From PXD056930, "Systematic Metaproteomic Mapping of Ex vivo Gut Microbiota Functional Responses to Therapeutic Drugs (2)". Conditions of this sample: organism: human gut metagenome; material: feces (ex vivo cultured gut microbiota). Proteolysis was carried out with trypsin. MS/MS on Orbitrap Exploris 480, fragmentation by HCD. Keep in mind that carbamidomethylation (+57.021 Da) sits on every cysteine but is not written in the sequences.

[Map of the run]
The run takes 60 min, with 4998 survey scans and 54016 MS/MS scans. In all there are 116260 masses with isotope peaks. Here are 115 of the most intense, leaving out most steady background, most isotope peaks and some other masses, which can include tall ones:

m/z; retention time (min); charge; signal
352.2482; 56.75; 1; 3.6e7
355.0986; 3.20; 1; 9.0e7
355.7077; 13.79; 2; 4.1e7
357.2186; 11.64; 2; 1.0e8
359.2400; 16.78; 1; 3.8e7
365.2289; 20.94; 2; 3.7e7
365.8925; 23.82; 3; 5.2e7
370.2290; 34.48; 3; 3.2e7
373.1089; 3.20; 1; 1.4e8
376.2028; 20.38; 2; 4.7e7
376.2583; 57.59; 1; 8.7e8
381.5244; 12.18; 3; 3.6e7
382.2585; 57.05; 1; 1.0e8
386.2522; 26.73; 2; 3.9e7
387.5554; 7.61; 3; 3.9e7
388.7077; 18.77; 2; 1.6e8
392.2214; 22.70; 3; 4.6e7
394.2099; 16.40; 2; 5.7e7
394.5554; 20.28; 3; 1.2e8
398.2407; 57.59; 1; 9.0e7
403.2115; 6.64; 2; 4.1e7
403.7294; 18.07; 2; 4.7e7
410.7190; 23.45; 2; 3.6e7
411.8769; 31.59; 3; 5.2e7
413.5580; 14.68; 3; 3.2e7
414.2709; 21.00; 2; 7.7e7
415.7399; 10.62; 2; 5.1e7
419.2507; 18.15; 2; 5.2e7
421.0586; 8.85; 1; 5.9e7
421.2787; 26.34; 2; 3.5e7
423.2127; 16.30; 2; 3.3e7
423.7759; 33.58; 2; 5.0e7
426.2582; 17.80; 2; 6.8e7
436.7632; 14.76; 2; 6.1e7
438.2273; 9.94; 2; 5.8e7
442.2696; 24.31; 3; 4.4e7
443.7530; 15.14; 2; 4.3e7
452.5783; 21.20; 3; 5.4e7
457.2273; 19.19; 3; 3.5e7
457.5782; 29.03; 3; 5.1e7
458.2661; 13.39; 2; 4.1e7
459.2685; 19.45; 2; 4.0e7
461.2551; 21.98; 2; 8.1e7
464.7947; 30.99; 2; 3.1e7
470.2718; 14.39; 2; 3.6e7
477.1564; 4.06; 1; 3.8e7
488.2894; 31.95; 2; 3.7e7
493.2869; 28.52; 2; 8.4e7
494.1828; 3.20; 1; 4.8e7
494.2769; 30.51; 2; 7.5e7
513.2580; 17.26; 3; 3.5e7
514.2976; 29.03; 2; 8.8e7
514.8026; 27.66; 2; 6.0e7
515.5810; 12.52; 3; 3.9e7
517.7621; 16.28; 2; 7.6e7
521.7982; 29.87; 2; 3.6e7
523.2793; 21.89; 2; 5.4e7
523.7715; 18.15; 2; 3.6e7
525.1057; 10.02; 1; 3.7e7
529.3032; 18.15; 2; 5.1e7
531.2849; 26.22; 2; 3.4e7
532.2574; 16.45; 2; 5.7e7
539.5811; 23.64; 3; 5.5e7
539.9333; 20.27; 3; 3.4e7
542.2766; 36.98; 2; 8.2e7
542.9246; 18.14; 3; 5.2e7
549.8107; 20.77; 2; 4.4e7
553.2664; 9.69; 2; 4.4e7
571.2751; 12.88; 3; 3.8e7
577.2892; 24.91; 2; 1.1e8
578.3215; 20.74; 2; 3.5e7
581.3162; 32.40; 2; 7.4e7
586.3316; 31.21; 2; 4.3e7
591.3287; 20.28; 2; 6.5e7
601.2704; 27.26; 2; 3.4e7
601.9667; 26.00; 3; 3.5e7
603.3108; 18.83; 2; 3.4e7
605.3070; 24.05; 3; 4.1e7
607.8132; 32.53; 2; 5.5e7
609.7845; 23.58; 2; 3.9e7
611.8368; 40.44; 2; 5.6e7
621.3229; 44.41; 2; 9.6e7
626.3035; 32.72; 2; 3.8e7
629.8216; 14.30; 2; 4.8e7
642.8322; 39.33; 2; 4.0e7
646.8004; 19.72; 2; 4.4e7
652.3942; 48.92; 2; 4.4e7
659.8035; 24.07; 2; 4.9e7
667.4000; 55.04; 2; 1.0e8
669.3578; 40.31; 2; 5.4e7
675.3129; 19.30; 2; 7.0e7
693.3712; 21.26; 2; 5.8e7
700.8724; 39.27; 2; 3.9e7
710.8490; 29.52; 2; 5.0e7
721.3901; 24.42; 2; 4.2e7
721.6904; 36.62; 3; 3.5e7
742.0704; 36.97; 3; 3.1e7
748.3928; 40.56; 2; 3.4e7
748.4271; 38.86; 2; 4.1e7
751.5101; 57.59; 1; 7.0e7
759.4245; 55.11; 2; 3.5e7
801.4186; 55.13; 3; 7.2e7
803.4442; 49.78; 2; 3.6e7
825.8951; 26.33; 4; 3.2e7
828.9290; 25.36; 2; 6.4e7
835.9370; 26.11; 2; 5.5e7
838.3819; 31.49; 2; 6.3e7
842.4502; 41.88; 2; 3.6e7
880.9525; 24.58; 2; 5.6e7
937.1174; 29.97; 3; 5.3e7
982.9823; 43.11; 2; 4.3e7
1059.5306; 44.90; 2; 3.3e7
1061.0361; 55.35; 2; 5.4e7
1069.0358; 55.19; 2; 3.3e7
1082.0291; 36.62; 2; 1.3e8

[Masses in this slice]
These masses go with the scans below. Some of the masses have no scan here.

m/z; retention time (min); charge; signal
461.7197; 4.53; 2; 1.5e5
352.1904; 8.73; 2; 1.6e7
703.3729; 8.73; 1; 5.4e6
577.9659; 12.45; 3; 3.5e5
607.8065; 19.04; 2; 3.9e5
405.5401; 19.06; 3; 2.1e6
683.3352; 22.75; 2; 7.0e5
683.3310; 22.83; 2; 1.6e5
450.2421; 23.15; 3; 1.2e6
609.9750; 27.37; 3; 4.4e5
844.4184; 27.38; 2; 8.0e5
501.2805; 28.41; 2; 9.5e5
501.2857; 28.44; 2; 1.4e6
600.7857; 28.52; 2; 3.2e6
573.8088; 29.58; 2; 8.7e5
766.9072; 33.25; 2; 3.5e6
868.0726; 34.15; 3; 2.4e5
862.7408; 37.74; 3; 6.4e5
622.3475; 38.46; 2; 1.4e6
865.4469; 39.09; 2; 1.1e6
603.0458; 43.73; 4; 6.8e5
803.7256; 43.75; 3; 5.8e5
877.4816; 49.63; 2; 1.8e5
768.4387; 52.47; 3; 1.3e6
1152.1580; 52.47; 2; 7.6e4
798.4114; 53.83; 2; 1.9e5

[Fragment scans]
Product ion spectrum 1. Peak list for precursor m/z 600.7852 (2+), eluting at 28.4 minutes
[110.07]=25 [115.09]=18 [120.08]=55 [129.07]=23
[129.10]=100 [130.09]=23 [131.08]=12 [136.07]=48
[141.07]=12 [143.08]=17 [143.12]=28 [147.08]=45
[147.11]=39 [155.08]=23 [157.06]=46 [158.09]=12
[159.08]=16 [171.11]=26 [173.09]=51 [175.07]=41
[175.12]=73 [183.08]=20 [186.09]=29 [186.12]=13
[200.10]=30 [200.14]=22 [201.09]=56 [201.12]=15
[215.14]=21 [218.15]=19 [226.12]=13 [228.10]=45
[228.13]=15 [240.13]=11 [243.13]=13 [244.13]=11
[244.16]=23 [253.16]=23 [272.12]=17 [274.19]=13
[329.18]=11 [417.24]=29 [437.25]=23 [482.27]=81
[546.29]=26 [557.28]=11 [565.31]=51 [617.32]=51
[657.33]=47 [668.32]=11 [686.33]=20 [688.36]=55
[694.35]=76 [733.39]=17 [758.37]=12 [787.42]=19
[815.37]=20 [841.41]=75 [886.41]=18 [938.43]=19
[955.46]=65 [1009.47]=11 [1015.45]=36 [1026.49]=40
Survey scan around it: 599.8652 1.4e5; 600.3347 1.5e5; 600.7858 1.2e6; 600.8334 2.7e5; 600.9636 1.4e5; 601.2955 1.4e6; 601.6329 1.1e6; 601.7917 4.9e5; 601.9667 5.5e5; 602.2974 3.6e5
Hits:
1. SSANFEQYVR | secure
Fragment ions:
- 120.08: imm F
- 136.07: imm Y
- 147.08: a(2)
- 157.06: b(2)-H2O
- 158.09: y(1)-NH3
- 175.07: b(2)
- 175.12: y(1)
- 228.10: b(3)-H2O
- 274.19: y(2)
- 437.25: y(3)
- 565.31: y(4)
- 694.35: y(5)
- 841.41: y(6)
- 938.43: y(7)-NH3
- 955.46: y(7)
- 1009.47: y(8)-NH3
- 1026.49: y(8)

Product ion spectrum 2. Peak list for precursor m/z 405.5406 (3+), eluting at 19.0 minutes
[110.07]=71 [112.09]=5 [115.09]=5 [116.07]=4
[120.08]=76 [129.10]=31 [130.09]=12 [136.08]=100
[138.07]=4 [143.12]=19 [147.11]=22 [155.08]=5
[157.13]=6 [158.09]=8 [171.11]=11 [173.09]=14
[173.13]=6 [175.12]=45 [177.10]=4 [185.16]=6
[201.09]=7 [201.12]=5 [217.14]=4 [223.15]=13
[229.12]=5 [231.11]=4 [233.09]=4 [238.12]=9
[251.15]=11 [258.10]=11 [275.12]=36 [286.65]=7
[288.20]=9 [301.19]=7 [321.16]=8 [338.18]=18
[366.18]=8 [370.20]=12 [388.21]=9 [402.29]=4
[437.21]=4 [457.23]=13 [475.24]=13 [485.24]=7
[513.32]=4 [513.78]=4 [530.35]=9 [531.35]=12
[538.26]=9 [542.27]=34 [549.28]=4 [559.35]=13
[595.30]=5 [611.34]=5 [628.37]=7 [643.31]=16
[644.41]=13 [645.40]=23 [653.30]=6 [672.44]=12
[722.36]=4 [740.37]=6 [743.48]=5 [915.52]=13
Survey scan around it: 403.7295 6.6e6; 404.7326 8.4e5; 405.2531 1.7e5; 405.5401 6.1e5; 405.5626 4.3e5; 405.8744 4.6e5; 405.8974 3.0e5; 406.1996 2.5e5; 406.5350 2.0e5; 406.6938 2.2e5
Hits:
1. HHISPTGFYR | secure
Fragment ions:
- 110.07: imm H
- 112.09: imm R-NH3
- 120.08: imm F
- 136.08: imm Y
- 138.07: b(2)²⁺
- 158.09: y(1)-NH3
- 173.13: internal IS-CO
- 175.12: y(1)
- 201.12: internal IS
- 223.15: internal HI-CO
- 229.12: b(4)-H2O²⁺
- 238.12: b(4)²⁺
- 251.15: internal HI
- 275.12: b(2)
- 286.65: b(5)²⁺
- 321.16: y(2)-NH3
- 338.18: y(2)
- 370.20: b(3)-H2O
- 388.21: b(3)
- 457.23: b(4)-H2O
- 475.24: b(4)
- 542.27: y(4)
- 643.31: y(5)
- 722.36: y(6)-H2O
- 740.37: y(6)

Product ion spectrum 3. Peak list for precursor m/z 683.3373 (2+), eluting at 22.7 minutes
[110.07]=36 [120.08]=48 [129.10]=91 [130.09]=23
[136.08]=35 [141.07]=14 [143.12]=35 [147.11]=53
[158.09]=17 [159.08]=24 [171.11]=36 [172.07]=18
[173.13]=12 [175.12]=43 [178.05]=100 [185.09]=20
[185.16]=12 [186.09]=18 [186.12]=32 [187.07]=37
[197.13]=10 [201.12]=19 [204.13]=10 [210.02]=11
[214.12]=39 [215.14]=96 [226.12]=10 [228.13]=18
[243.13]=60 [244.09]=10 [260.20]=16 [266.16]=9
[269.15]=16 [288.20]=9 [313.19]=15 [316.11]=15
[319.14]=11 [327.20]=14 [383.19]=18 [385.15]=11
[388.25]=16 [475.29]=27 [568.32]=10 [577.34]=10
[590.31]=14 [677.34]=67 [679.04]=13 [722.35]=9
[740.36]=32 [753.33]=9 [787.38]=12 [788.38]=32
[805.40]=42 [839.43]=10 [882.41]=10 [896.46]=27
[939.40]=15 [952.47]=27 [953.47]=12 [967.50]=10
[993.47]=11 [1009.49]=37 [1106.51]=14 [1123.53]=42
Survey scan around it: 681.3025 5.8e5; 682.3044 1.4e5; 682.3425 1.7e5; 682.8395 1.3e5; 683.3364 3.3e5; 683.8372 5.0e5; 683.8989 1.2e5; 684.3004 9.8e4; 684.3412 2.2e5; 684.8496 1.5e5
Hits:
1. LENGFQSDSGALK | secure
Fragment ions:
- 120.08: imm F
- 129.10: y(1)-H2O
- 130.09: y(1)-NH3
- 147.11: y(1)
- 215.14: a(2)
- 243.13: b(2)
- 260.20: y(2)
- 319.14: internal NGF
- 388.25: y(4)
- 475.29: y(5)
- 590.31: y(6)
- 677.34: y(7)
- 787.38: y(8)-H2O
- 788.38: y(8)-NH3
- 805.40: y(8)
- 952.47: y(9)
- 1009.49: y(10)
- 1106.51: y(11)-NH3
- 1123.53: y(11)

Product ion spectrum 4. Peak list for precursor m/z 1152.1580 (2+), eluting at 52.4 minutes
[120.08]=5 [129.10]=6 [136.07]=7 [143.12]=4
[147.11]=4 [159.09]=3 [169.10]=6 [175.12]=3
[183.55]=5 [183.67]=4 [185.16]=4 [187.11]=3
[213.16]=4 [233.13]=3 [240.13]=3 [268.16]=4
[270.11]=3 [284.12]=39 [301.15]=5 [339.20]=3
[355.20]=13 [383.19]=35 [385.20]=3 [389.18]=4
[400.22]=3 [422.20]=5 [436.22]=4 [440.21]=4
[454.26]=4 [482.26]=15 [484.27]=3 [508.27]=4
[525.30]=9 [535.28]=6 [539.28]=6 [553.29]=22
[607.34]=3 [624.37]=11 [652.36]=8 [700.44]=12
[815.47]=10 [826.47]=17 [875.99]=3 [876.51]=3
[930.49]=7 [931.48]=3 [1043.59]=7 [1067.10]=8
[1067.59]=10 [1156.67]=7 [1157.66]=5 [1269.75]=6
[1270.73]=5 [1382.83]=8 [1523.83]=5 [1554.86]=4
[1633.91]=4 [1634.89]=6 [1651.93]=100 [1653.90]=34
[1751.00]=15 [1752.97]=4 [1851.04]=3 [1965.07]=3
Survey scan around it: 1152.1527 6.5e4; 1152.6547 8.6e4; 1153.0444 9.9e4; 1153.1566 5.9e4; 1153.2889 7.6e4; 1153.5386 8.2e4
Hits:
1. GLPADVVPGDILLLDDGRVQLK | secure
Fragment ions:
- 129.10: y(1)-H2O
- 143.12: a(2)
- 147.11: y(1)
- 169.10: internal PA
- 268.16: b(3)
- 270.11: internal PGD
- 284.12: internal PAD
- 339.20: b(4)
- 383.19: internal PADV
- 436.22: b(5)-H2O
- 482.26: internal PADVV
- 525.30: a(6)
- 535.28: b(6)-H2O
- 553.29: b(6)
- 624.37: a(7)
- 652.36: b(7)
- 700.44: y(6)
- 815.47: y(7)
- 826.47: y(15)²⁺
- 875.99: y(16)²⁺
- 930.49: y(8)
- 1043.59: y(9)
- 1067.10: y(20)²⁺
- 1156.67: y(10)
- 1269.75: y(11)
- 1382.83: y(12)
- 1554.86: y(14)
- 1633.91: y(15)-H2O
- 1634.89: y(15)-NH3
- 1651.93: y(15)
- 1751.00: y(16)
- 1965.07: y(18)

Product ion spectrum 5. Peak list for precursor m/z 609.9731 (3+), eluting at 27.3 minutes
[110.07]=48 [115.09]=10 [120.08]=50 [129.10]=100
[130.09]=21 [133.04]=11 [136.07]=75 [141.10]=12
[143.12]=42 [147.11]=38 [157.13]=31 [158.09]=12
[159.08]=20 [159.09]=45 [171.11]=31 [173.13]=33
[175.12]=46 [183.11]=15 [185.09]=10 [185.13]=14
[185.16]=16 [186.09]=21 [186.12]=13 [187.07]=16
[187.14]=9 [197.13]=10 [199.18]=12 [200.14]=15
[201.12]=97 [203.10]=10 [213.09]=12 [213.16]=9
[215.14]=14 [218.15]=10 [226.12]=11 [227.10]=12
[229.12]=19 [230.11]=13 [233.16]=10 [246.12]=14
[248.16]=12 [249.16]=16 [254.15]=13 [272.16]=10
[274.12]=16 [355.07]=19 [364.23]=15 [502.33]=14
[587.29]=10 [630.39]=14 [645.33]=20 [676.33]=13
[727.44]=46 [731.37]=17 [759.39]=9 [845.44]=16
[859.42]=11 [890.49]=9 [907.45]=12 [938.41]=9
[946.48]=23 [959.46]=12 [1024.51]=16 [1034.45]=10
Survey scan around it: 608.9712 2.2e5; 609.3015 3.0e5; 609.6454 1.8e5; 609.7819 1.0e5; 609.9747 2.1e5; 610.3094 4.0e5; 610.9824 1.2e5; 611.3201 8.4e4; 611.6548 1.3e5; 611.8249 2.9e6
Hits:
1. DAMEHPEKYPQLTIR | favoured
Fragment ions:
- 110.07: imm H
- 136.07: imm Y
- 158.09: y(1)-NH3
- 159.08: a(2)
- 175.12: y(1)
- 186.12: y(3)-H2O²⁺
- 187.07: b(2)
- 364.23: y(6)²⁺
- 502.33: y(4)
- 630.39: y(5)
- 727.44: y(6)
- 938.41: b(8)

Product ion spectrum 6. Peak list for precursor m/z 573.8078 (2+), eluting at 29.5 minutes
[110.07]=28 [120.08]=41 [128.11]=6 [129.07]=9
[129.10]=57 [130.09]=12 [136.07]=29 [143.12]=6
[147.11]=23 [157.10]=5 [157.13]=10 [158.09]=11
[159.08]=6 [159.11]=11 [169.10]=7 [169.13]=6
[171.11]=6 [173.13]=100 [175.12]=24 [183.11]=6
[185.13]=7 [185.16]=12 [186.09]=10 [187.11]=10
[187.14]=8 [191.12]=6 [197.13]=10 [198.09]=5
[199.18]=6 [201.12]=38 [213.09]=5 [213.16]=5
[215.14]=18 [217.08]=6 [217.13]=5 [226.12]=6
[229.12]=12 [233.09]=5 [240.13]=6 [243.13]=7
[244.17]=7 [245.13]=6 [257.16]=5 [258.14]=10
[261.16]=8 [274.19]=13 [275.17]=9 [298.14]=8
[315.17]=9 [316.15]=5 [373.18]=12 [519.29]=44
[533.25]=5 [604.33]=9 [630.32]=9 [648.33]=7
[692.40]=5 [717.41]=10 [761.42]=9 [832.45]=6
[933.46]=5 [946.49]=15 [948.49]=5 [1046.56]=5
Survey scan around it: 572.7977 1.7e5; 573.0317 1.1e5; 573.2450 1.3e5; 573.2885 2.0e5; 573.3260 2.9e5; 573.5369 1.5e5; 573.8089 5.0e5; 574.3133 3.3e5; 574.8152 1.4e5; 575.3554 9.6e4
Hits:
1. TVNALEPFQK | probable
Fragment ions:
- 120.08: imm F
- 129.10: y(1)-H2O
- 130.09: y(1)-NH3
- 147.11: y(1)
- 157.13: internal AL-CO
- 158.09: internal NA-CO
- 173.13: a(2)
- 183.11: b(2)-H2O
- 185.13: internal AL
- 186.09: internal NA
- 201.12: b(2)
- 215.14: internal LE-CO
- 217.13: internal PF-CO
- 243.13: internal LE
- 245.13: internal PF
- 257.16: y(2)-H2O
- 258.14: y(2)-NH3
- 275.17: y(2)
- 298.14: b(3)-NH3
- 315.17: b(3)
- 373.18: internal PFQ
- 519.29: y(4)
- 630.32: y(5)-H2O
- 648.33: y(5)
- 761.42: y(6)
- 832.45: y(7)
- 946.49: y(8)

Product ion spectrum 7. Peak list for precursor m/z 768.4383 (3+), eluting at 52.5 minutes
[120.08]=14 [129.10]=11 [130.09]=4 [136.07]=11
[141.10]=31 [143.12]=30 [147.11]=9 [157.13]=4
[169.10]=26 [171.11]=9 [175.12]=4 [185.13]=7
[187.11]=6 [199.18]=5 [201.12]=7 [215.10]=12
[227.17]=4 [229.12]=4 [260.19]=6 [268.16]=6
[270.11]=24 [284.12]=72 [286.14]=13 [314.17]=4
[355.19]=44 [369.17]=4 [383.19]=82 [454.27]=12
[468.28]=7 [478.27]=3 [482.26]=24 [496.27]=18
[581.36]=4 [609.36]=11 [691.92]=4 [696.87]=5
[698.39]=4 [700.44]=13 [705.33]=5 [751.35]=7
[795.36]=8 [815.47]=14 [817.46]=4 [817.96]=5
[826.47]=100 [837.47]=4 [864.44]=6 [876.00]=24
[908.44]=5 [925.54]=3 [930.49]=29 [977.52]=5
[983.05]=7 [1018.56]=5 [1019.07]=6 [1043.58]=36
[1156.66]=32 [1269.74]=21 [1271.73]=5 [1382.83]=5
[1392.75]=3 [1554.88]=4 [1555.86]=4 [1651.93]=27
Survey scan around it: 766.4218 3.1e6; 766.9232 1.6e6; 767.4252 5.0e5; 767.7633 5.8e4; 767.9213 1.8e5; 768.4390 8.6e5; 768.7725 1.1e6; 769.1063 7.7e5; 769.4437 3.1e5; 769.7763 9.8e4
Same neutral mass as scan 4, in a different charge state and at about the same time. Recurring here: scan 4's y(9), y(10), y(11), y(12), y(14), y(15), y(15)²⁺ and y(16)²⁺.
Hits:
1. GLPADVVPGDILLLDDGRVQLK | secure
Fragment ions:
- 129.10: y(1)-H2O
- 130.09: y(1)-NH3
- 141.10: internal PA-CO
- 143.12: a(2)
- 147.11: y(1)
- 169.10: internal PA
- 171.11: b(2)
- 187.11: internal DV-CO
- 199.18: internal IL-CO
- 201.12: internal DI-CO
- 215.10: internal DV
- 227.17: internal IL
- 229.12: internal DI
- 260.19: y(2)
- 268.16: b(3)
- 270.11: internal PGD
- 284.12: internal PAD
- 286.14: internal ADV
- 314.17: internal DVV
- 369.17: internal VPGD
- 383.19: internal PADV
- 482.26: internal PADVV
- 496.27: internal PGDIL
- 609.36: internal PGDILL
- 691.92: y(12)²⁺
- 700.44: y(6)
- 815.47: y(7)
- 817.46: y(15)-H2O²⁺
- 817.96: y(15)-NH3²⁺
- 826.47: y(15)²⁺
- 876.00: y(16)²⁺
- 925.54: y(17)²⁺
- 930.49: y(8)
- 983.05: y(18)²⁺
- 1018.56: y(19)²⁺
- 1043.58: y(9)
- 1156.66: y(10)
- 1269.74: y(11)
- 1382.83: y(12)
- 1554.88: y(14)
- 1651.93: y(15)

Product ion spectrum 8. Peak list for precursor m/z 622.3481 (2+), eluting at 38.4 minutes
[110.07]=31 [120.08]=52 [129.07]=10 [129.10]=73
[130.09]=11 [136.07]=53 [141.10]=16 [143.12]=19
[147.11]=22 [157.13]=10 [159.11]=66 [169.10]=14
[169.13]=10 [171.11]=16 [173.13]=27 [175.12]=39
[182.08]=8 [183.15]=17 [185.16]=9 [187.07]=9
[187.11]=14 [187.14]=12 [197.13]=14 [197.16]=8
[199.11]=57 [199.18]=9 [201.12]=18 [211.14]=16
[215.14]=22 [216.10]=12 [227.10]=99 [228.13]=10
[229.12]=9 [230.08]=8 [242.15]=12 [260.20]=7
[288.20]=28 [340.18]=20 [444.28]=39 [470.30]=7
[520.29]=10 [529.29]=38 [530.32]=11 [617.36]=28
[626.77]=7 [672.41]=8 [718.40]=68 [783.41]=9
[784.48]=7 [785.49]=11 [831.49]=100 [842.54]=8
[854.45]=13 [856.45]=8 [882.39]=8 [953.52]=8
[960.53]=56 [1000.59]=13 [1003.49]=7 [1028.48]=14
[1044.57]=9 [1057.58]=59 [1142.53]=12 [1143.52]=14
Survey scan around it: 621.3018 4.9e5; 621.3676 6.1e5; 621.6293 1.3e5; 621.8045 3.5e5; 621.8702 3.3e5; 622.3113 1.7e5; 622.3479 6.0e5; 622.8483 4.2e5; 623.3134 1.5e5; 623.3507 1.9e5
Hits:
1. SVPELTSLEIR | secure
Fragment ions:
- 159.11: a(2)
- 169.10: b(2)-H2O
- 175.12: y(1)
- 187.11: b(2)
- 288.20: y(2)
- 340.18: internal PEL
- 520.29: y(9)-H2O²⁺
- 529.29: y(9)²⁺
- 617.36: y(5)
- 718.40: y(6)
- 831.49: y(7)
- 960.53: y(8)
- 1057.58: y(9)

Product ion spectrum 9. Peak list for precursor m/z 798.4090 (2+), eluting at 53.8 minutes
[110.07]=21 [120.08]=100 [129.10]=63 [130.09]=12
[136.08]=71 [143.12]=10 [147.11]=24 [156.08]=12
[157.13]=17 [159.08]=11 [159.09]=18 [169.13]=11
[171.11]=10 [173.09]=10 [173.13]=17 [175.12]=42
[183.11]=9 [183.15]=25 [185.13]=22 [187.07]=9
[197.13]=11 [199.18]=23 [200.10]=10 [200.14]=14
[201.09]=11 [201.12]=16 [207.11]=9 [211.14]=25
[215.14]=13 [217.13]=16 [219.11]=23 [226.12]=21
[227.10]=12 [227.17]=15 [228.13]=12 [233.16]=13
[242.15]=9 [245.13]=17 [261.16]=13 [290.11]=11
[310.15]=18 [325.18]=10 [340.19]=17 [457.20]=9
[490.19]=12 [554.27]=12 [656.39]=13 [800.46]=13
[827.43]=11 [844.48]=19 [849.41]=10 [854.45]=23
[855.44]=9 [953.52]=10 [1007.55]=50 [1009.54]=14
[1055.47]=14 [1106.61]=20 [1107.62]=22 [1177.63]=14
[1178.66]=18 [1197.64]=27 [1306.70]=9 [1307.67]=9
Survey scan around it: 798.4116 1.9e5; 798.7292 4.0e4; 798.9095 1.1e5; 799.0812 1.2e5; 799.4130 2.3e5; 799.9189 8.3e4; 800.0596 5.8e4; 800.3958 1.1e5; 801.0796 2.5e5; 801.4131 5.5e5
Hits:
1. TGMEAVYTLLNIDR | secure
Fragment ions:
- 136.08: imm Y
- 159.08: b(2)
- 175.12: y(1)
- 290.11: b(3)
- 490.19: b(5)
- 844.48: y(7)
- 1007.55: y(8)
- 1106.61: y(9)
- 1107.62: y(9) M+1
- 1306.70: y(11)

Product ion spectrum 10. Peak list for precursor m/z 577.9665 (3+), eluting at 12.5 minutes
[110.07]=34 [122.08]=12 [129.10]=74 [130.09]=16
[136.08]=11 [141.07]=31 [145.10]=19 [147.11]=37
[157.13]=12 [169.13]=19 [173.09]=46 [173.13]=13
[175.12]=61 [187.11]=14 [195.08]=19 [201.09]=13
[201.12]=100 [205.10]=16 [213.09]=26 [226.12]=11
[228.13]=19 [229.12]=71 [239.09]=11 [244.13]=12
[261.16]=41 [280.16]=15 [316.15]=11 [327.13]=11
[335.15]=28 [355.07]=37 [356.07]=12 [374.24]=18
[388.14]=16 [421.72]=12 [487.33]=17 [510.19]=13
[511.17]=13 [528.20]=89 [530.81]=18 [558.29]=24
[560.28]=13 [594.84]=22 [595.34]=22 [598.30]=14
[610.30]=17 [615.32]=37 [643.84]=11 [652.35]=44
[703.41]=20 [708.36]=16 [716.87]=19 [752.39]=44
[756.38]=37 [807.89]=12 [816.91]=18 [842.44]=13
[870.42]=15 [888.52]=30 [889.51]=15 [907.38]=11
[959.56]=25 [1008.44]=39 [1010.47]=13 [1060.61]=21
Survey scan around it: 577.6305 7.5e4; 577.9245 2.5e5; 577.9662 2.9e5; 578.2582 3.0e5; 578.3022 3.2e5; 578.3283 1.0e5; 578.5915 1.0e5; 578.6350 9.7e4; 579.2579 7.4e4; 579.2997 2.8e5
Hits:
1. VEAEN(+0.98)GATAGKTDLAKR | secure
Fragment ions:
- 175.12: y(1)
- 201.12: a(2)
- 226.12: internal ATA-H2O
- 229.12: b(2)
- 244.13: internal ATA
- 487.33: y(4)
- 530.81: y(10)²⁺
- 594.84: y(12)²⁺
- 595.34: y(12)²⁺ M+1
- 643.84: y(13)-NH3²⁺
- 652.35: y(13)²⁺
- 703.41: y(6)
- 708.36: y(14)-NH3²⁺
- 716.87: y(14)²⁺
- 752.39: y(15)²⁺
- 816.91: y(16)²⁺
- 888.52: y(8)
- 959.56: y(9)
- 1060.61: y(10)

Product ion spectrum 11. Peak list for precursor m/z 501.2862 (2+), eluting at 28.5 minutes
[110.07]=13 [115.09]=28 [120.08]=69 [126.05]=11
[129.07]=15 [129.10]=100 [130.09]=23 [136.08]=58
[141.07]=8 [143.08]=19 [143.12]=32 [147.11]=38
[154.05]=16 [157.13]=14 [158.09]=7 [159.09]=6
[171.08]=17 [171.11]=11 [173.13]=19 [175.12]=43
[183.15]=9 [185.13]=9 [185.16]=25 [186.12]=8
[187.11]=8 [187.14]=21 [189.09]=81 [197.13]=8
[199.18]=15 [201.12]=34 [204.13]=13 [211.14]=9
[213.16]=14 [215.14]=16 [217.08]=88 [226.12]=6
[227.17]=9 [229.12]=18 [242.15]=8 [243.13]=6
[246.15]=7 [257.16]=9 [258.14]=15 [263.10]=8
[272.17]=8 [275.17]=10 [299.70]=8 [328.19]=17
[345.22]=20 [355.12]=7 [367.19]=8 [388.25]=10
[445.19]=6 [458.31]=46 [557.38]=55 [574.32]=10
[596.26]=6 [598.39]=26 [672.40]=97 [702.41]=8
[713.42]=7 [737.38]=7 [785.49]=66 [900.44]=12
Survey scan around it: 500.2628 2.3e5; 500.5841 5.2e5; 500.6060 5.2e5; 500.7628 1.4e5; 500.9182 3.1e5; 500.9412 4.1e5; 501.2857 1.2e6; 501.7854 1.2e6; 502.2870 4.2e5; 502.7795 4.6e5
Hits:
1. SEIDVIVAR | secure
Fragment ions:
- 158.09: y(1)-NH3
- 175.12: y(1)
- 189.09: a(2)
- 217.08: b(2)
- 246.15: y(2)
- 328.19: y(6)-NH3²⁺
- 345.22: y(3)
- 445.19: b(4)
- 458.31: y(4)
- 557.38: y(5)
- 672.40: y(6)
- 785.49: y(7)

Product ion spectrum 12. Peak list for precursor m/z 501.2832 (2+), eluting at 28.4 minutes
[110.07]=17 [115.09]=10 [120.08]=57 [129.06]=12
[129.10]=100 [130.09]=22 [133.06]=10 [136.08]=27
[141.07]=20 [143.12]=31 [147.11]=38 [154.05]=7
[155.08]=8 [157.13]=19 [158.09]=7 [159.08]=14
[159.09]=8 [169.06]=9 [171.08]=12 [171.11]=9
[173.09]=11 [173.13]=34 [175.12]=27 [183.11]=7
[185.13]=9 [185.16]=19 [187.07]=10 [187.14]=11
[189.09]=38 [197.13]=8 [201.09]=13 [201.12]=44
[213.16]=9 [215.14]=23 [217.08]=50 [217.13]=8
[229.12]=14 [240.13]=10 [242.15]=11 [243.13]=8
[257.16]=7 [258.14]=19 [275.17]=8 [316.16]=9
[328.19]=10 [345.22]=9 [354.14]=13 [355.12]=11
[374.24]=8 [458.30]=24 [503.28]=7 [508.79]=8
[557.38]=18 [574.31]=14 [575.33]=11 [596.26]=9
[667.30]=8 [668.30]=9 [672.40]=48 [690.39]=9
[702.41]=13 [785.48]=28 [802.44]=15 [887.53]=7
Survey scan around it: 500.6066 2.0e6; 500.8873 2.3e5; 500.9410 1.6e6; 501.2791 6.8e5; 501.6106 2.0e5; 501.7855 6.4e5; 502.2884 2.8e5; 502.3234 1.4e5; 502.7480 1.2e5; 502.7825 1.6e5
The same precursor as scan 11 and at about the same time. The peaks in common include that scan's b(2), y(1), y(3), y(4), y(6) and y(7).
Hits:
1. SEIDVIVAR | secure
Fragment ions:
- 158.09: y(1)-NH3
- 175.12: y(1)
- 189.09: a(2)
- 217.08: b(2)
- 328.19: internal IDV
- 345.22: y(3)
- 458.30: y(4)
- 672.40: y(6)
- 785.48: y(7)
Probable co-eluting peptide: QGADIEALKAEVQK (3+), giving y(1) 147.11, y(2) 275.17, y(3) 374.24, y(4) 503.28, y(5) 574.31, y(6) 702.41

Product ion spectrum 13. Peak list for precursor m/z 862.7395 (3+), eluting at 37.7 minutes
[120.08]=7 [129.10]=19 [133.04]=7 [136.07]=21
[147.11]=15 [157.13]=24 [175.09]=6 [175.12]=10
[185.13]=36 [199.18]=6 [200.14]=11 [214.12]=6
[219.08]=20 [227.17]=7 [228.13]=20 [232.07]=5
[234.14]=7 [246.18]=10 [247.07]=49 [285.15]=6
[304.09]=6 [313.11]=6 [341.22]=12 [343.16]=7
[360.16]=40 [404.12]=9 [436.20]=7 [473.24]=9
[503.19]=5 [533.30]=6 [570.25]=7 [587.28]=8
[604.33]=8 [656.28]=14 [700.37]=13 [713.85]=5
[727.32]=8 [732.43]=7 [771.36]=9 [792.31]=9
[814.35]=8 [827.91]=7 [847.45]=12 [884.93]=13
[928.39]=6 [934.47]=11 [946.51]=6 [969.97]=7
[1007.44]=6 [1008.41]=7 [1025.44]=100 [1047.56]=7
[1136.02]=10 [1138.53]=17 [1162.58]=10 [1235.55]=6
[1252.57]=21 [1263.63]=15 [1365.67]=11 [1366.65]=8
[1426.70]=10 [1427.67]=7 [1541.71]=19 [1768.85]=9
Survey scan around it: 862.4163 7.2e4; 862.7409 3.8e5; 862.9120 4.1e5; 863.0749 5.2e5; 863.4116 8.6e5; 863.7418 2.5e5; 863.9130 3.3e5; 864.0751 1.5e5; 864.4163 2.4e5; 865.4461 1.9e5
Hits:
1. IAMGDCAVNIDYTDTVDKATGEVK | secure
Fragment ions:
- 129.10: y(1)-H2O
- 133.04: imm C(cam)
- 136.07: imm Y
- 147.11: y(1)
- 157.13: a(2)
- 185.13: b(2)
- 246.18: y(2)
- 285.15: internal AVN
- 304.09: internal MGD
- 343.16: internal NID
- 404.12: internal GDCA
- 533.30: y(5)
- 604.33: y(6)
- 713.85: y(13)²⁺
- 732.43: y(7)
- 771.36: y(14)²⁺
- 827.91: y(15)²⁺
- 847.45: y(8)
- 884.93: y(16)²⁺
- 934.47: y(17)²⁺
- 946.51: y(9)
- 969.97: y(18)²⁺
- 1047.56: y(10)
- 1136.02: y(21)²⁺
- 1162.58: y(11)
- 1263.63: y(12)
- 1426.70: y(13)
- 1541.71: y(14)
- 1768.85: y(16)
Probable co-eluting peptide: DMILNLPNSAGYSDSK (2+), giving y(2) 234.14, b(2) 247.07, b(3) 360.16, b(4) 473.24, b(5) 587.28, b(6) 700.37, y(7) 727.32, y(8) 814.35, y(9) 928.39, y(10) 1025.44, y(11) 1138.53, y(12) 1252.57

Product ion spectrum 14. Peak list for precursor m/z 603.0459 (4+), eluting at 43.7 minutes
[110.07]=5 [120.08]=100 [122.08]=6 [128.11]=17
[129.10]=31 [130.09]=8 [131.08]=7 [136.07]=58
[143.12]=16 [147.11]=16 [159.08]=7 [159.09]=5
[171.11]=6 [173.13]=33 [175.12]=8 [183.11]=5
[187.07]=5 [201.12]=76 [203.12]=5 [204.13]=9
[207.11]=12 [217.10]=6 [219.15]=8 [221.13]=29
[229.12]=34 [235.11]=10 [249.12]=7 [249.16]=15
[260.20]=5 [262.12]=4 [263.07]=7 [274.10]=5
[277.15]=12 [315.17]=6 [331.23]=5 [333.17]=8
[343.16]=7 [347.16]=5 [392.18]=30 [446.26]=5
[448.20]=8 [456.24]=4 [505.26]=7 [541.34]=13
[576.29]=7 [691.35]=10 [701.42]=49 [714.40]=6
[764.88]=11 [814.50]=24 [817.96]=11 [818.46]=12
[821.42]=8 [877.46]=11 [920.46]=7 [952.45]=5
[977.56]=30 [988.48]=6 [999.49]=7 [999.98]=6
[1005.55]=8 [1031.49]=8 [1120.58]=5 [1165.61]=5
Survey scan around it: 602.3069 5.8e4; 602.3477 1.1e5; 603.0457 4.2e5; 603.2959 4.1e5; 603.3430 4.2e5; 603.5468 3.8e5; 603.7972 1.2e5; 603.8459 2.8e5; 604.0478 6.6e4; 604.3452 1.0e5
Hits:
1. VTFSADM(+15.99)LFNFDKSTLKDEGK | secure
Fragment ions:
- 120.08: imm F
- 129.10: y(1)-H2O
- 130.09: y(1)-NH3
- 147.11: y(1)
- 173.13: a(2)
- 183.11: b(2)-H2O
- 201.12: b(2)
- 204.13: y(2)
- 274.10: internal SAD
- 315.17: y(3)-H2O
- 333.17: y(3)
- 448.20: y(4)
- 576.29: y(5)
- 691.35: y(12)²⁺
- 764.88: y(13)²⁺
- 821.42: y(14)²⁺
- 877.46: y(8)
- 920.46: y(16)-CH4SO²⁺
- 952.45: y(16)²⁺
- 999.49: y(18)-CH4SO²⁺
- 1005.55: y(9)
- 1031.49: y(18)²⁺
- 1120.58: y(10)
Probable co-eluting peptide: DIYLVGVDALK (2+), giving b(2) 229.12, y(2) 260.20, y(3) 331.23, b(3) 392.18, y(4) 446.26, b(4) 505.26, y(7) 701.42, y(8) 814.50, y(9) 977.56

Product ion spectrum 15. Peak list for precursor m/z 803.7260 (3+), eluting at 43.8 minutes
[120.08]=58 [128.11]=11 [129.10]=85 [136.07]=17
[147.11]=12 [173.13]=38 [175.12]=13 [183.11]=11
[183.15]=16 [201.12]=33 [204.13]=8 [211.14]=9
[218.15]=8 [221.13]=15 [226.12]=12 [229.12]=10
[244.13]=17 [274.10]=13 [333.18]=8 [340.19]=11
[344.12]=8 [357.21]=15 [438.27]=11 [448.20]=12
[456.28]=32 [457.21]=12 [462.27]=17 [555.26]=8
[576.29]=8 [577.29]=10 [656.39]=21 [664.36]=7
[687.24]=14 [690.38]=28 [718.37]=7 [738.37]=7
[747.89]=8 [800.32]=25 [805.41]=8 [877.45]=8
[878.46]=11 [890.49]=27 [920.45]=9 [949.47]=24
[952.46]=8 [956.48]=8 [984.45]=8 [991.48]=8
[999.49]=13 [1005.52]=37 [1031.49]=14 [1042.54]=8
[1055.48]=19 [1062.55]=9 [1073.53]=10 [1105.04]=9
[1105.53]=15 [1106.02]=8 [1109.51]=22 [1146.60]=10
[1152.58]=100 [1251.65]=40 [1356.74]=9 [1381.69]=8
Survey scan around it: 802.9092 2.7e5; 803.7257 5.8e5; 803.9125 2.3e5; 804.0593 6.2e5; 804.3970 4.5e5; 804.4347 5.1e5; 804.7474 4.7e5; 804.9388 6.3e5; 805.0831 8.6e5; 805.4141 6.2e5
The same neutral mass as scan 14, at another charge and at about the same time. The peaks in common include that scan's y(1), y(2), y(3), y(4), y(5), y(8), y(16)²⁺ and y(18)²⁺.
Hits:
1. VTFSADM(+15.99)LFNFDKSTLKDEGK | secure
Fragment ions:
- 120.08: imm F
- 129.10: y(1)-H2O
- 147.11: y(1)
- 173.13: a(2)
- 183.11: b(2)-H2O
- 201.12: b(2)
- 204.13: y(2)
- 274.10: internal SAD
- 333.18: y(3)
- 448.20: y(4)
- 576.29: y(5)
- 877.45: y(8)
- 920.45: y(16)-CH4SO²⁺
- 952.46: y(16)²⁺
- 999.49: y(18)-CH4SO²⁺
- 1031.49: y(18)²⁺
- 1381.69: y(12)
Probable co-eluting peptide: IDKVFDSLLDSSIR (2+), giving y(1) 175.12, b(2) 229.12, b(3) 357.21, b(4) 456.28, y(4) 462.27, y(5) 577.29, y(6) 690.38, b(7) 805.41, y(8) 890.49, y(9) 1005.52, b(10) 1146.60, y(10) 1152.58, y(11) 1251.65

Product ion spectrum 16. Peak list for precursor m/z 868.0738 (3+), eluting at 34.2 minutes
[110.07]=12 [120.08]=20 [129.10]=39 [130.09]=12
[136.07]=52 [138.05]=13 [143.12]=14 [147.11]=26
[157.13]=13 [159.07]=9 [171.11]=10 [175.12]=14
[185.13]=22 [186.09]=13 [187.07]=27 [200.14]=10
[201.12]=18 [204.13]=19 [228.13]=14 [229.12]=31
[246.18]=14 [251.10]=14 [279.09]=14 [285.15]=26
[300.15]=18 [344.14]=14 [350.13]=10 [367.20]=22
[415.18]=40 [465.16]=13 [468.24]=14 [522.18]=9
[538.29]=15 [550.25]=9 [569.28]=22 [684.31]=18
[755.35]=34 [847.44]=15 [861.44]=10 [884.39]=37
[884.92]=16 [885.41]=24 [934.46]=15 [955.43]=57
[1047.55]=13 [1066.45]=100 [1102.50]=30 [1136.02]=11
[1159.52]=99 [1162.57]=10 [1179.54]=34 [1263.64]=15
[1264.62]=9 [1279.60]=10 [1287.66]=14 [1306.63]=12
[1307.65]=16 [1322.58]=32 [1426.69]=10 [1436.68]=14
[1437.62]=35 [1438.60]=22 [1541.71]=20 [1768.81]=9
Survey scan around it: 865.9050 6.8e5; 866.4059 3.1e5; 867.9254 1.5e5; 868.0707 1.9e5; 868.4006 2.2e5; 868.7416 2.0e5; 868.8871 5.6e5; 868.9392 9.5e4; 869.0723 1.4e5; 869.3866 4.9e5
Compared with scan 13, the neutral mass is about 16.00 Da heavier. Shared peaks include that scan's y(10), y(11), y(12), y(13), y(14), y(16)²⁺, y(17)²⁺ and y(21)²⁺.
Hits:
1. IAM(+15.99)GDCAVNIDYTDTVDKATGEVK | secure
Fragment ions:
- 129.10: y(1)-H2O
- 130.09: y(1)-NH3
- 136.07: imm Y
- 147.11: y(1)
- 157.13: a(2)
- 185.13: b(2)
- 246.18: y(2)
- 847.44: y(8)
- 884.92: y(16)²⁺
- 934.46: y(17)²⁺
- 1047.55: y(10)
- 1136.02: y(21)²⁺
- 1162.57: y(11)
- 1263.64: y(12)
- 1426.69: y(13)
- 1541.71: y(14)
- 1768.81: y(16)
Probable co-eluting peptide: ADIDYGFAEADTTYGK (2+), giving b(2) 187.07, y(2) 204.13, b(3) 300.15, y(3) 367.20, b(4) 415.18, y(4) 468.24, y(6) 684.31, y(7) 755.35, y(8) 884.39, y(9) 955.43, y(10) 1102.50, y(11) 1159.52, y(12) 1322.58

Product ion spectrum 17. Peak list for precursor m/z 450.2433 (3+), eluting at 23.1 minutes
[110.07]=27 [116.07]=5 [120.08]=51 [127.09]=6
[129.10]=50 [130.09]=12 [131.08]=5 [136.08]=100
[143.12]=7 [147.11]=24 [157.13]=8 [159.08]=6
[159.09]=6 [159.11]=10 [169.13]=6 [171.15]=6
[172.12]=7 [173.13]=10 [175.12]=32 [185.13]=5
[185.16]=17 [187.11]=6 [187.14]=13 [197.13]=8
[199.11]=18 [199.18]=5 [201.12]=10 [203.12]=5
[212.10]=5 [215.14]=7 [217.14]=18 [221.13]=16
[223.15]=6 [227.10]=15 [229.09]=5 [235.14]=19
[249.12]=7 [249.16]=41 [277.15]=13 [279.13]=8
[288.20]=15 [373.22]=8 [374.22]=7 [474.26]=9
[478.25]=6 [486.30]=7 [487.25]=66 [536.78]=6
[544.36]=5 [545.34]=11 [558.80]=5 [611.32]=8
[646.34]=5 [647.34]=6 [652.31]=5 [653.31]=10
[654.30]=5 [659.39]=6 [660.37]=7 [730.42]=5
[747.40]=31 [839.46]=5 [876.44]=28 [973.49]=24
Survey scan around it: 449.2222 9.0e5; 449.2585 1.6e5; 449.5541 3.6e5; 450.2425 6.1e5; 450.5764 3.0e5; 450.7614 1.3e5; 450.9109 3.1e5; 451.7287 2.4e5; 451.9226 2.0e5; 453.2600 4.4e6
Hits:
1. LYVPESDKELR | secure
Fragment ions:
- 136.08: imm Y
- 169.13: internal VP-CO
- 175.12: y(1)
- 197.13: internal VP
- 199.11: internal PE-CO
- 227.10: internal PE
- 249.16: a(2)
- 277.15: b(2)
- 288.20: y(2)
- 478.25: y(8)-H2O²⁺
- 487.25: y(8)²⁺
- 536.78: y(9)²⁺
- 545.34: y(4)
- 660.37: y(5)
- 747.40: y(6)
- 876.44: y(7)
- 973.49: y(8)

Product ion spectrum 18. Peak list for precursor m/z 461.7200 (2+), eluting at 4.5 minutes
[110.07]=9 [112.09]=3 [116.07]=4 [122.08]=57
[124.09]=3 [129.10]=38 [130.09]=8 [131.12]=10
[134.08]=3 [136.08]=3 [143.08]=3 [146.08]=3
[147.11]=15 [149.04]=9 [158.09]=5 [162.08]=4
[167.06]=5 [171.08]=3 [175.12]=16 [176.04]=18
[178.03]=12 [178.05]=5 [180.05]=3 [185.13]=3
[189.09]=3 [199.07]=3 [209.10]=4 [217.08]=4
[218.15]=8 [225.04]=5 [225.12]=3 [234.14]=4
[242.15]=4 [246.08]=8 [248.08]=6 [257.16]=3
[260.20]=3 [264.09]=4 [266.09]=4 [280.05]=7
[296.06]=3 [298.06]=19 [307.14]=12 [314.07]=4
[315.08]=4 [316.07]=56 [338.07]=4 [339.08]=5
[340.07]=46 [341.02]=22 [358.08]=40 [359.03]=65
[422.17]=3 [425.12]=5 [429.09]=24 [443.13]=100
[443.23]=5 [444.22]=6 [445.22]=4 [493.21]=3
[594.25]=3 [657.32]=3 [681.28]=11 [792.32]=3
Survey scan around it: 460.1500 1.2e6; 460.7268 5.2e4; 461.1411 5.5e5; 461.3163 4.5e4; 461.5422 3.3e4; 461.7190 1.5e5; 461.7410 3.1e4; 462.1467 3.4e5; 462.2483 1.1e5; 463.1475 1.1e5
Hits:
1. LQSTADCK | probable
Fragment ions:
- 129.10: y(1)-H2O
- 130.09: y(1)-NH3
- 147.11: y(1)
- 225.12: b(2)-NH3
- 242.15: b(2)
- 307.14: y(2)
- 422.17: y(3)
- 493.21: y(4)
- 594.25: y(5)
- 681.28: y(6)
- 792.32: y(7)-NH3

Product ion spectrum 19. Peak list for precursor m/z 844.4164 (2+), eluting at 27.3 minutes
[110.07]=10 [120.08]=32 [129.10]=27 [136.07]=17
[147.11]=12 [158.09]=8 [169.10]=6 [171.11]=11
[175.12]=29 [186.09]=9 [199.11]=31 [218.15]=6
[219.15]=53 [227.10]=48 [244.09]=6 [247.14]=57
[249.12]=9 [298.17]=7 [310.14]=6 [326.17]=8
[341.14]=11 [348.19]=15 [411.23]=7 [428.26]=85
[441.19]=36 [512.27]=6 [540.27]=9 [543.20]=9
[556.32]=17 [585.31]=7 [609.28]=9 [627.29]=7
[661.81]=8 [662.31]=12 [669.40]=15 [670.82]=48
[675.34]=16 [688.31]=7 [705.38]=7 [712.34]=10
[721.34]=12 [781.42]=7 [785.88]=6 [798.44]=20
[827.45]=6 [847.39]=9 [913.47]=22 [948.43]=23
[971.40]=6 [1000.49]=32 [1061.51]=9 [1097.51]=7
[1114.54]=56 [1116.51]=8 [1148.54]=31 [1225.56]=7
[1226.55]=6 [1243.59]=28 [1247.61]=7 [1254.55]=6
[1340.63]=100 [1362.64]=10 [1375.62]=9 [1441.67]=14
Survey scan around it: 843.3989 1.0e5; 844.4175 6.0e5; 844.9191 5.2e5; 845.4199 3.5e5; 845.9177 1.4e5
Hits:
1. VFTPENSDELQPGVR | secure
Fragment ions:
- 120.08: imm F
- 158.09: y(1)-NH3
- 171.11: internal TP-CO
- 175.12: y(1)
- 199.11: internal TP
- 219.15: a(2)
- 227.10: internal PE
- 244.09: internal EN
- 247.14: b(2)
- 249.12: internal FT
- 341.14: internal PEN
- 348.19: b(3)
- 411.23: y(4)-NH3
- 428.26: y(4)
- 543.20: internal PENSD
- 556.32: y(5)
- 661.81: y(12)-H2O²⁺
- 662.31: y(12)-NH3²⁺
- 669.40: y(6)
- 670.82: y(12)²⁺
- 712.34: y(13)-H2O²⁺
- 721.34: y(13)²⁺
- 781.42: y(7)-NH3
- 785.88: y(14)-H2O²⁺
- 798.44: y(7)
- 913.47: y(8)
- 1000.49: y(9)
- 1097.51: y(10)-NH3
- 1114.54: y(10)
- 1225.56: y(11)-H2O
- 1226.55: y(11)-NH3
- 1243.59: y(11)
- 1340.63: y(12)
- 1441.67: y(13)

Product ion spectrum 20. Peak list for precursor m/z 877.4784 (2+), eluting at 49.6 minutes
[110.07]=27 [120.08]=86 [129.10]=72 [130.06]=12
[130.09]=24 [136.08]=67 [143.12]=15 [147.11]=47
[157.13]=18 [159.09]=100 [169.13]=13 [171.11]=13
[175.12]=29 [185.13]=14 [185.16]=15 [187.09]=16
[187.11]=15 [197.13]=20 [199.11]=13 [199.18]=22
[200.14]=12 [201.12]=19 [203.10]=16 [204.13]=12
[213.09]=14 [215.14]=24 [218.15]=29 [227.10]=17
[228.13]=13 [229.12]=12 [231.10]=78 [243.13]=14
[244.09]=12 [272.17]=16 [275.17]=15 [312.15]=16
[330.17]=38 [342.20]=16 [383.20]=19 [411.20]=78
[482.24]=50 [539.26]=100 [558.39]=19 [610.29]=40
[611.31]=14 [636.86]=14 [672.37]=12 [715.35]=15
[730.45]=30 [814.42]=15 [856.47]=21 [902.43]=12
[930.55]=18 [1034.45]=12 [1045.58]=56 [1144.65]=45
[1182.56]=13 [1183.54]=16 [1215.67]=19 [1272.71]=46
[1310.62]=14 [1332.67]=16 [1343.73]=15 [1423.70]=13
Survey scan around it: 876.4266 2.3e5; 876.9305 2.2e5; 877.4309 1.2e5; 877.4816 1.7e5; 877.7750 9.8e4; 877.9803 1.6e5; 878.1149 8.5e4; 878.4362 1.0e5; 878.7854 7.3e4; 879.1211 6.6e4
Hits:
1. (-17.03)-QVWAGAIDTVGDKVLAK | probable
Fragment ions:
- 129.10: y(1)-H2O
- 130.09: y(1)-NH3
- 147.11: y(1)
- 159.09: imm W
- 200.14: y(2)-H2O
- 201.12: y(2)-NH3
- 218.15: y(2)
- 312.15: internal IDT-H2O
- 330.17: internal IDT
- 558.39: y(5)
- 730.45: y(7)
- 930.55: y(9)
- 1045.58: y(10)
- 1423.70: b(14)

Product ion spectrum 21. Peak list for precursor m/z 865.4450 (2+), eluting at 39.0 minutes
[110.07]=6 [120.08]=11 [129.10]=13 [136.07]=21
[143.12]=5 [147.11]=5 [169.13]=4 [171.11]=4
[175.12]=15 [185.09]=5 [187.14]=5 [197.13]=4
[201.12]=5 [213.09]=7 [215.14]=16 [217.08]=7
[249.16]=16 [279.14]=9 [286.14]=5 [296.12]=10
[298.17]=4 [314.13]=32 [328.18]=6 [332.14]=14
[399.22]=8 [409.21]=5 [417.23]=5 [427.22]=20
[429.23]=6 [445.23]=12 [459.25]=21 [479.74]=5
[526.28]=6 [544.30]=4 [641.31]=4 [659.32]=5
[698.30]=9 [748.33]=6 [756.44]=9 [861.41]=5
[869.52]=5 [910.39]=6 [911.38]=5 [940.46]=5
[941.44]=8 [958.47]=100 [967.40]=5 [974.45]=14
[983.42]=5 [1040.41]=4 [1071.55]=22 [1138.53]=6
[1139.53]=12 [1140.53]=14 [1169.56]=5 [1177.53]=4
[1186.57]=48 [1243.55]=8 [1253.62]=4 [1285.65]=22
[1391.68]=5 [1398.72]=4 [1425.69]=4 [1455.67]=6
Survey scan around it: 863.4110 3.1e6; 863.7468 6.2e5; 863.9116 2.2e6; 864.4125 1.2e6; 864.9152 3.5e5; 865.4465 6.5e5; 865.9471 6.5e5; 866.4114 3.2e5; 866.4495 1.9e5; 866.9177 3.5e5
Hits: none found

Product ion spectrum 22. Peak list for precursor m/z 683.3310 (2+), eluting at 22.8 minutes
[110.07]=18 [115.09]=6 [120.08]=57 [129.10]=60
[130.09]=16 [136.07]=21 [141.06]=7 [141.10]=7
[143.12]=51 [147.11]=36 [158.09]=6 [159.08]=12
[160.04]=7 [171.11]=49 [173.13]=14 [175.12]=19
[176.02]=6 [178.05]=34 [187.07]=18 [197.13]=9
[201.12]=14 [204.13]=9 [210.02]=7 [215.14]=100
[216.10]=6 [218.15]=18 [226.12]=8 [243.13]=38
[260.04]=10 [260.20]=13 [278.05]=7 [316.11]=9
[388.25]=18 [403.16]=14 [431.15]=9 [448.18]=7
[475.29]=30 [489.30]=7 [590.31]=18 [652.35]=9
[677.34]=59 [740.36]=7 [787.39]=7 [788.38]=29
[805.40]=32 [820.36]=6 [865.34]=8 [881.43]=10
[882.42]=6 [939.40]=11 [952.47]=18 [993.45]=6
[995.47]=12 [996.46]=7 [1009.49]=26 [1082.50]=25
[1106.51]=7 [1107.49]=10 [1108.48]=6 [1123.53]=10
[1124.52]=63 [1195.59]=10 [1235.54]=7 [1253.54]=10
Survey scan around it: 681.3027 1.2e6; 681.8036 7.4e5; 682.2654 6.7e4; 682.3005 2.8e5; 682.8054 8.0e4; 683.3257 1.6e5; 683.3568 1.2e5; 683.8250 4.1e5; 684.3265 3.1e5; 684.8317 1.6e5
Same precursor as scan 3 and at about the same time. The peaks in common include scan 3's y(4), y(5), y(6), y(7), y(8), y(9), y(10) and y(11).
Hits:
1. LENGFQSDSGALK | probable
Fragment ions:
- 120.08: imm F
- 129.10: y(1)-H2O
- 130.09: y(1)-NH3
- 147.11: y(1)
- 215.14: a(2)
- 216.10: internal QS
- 243.13: b(2)
- 260.20: y(2)
- 388.25: y(4)
- 448.18: internal ENGF
- 475.29: y(5)
- 590.31: y(6)
- 677.34: y(7)
- 787.39: y(8)-H2O
- 788.38: y(8)-NH3
- 805.40: y(8)
- 952.47: y(9)
- 1009.49: y(10)
- 1106.51: y(11)-NH3
- 1123.53: y(11)
Probable co-eluting peptide: AVLSNNDYTAVAK (2+), giving b(2) 171.11, y(2) 218.15, y(8) 881.43, y(9) 995.47, y(10) 1082.50, y(11) 1195.59

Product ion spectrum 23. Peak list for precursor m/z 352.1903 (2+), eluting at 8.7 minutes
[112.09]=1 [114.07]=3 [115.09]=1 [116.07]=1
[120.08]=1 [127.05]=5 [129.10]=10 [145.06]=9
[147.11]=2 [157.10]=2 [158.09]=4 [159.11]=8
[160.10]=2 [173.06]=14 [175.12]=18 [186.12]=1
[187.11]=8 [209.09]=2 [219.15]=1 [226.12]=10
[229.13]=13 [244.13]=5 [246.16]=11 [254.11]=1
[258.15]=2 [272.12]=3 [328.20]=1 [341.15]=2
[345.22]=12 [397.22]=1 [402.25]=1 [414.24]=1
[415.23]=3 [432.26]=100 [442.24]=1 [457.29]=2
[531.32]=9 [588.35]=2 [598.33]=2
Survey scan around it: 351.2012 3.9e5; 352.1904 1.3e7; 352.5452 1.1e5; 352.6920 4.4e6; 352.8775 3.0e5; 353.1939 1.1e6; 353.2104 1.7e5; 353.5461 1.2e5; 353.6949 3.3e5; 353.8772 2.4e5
Hits:
1. DGVSVAR | probable
Fragment ions:
- 112.09: imm R-NH3
- 129.10: internal GV-CO
- 145.06: a(2)
- 157.10: internal GV
- 158.09: y(1)-NH3
- 159.11: internal VS-CO
- 173.06: b(2)
- 175.12: y(1)
- 187.11: internal VS
- 229.13: y(2)-NH3
- 244.13: a(3)
- 246.16: y(2)
- 254.11: b(3)-H2O
- 258.15: internal SVA
- 272.12: b(3)
- 328.20: y(3)-NH3
- 341.15: b(4)-H2O
- 345.22: y(3)
- 414.24: y(4)-H2O
- 415.23: y(4)-NH3
- 432.26: y(4)
- 531.32: y(5)
- 588.35: y(6)

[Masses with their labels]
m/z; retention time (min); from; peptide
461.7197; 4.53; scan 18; LQSTADCK
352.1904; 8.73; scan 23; DGVSVAR
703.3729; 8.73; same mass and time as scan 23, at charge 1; DGVSVAR
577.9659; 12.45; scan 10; VEAEN(+0.98)GATAGKTDLAKR
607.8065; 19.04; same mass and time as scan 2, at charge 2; HHISPTGFYR
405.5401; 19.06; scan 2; HHISPTGFYR
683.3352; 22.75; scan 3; LENGFQSDSGALK
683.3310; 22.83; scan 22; LENGFQSDSGALK
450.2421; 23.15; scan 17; LYVPESDKELR
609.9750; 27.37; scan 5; DAMEHPEKYPQLTIR (uncertain)
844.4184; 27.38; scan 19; VFTPENSDELQPGVR
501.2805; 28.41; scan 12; SEIDVIVAR
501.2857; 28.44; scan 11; SEIDVIVAR
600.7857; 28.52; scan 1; SSANFEQYVR
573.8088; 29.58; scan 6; TVNALEPFQK
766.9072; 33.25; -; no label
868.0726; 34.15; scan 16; IAM(+15.99)GDCAVNIDYTDTVDKATGEVK
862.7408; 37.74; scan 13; IAMGDCAVNIDYTDTVDKATGEVK
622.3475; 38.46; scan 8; SVPELTSLEIR
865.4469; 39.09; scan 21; no label
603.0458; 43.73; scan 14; VTFSADM(+15.99)LFNFDKSTLKDEGK
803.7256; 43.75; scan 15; VTFSADM(+15.99)LFNFDKSTLKDEGK
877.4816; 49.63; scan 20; (-17.03)-QVWAGAIDTVGDKVLAK
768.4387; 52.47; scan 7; GLPADVVPGDILLLDDGRVQLK
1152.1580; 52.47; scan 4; GLPADVVPGDILLLDDGRVQLK
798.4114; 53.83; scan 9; TGMEAVYTLLNIDR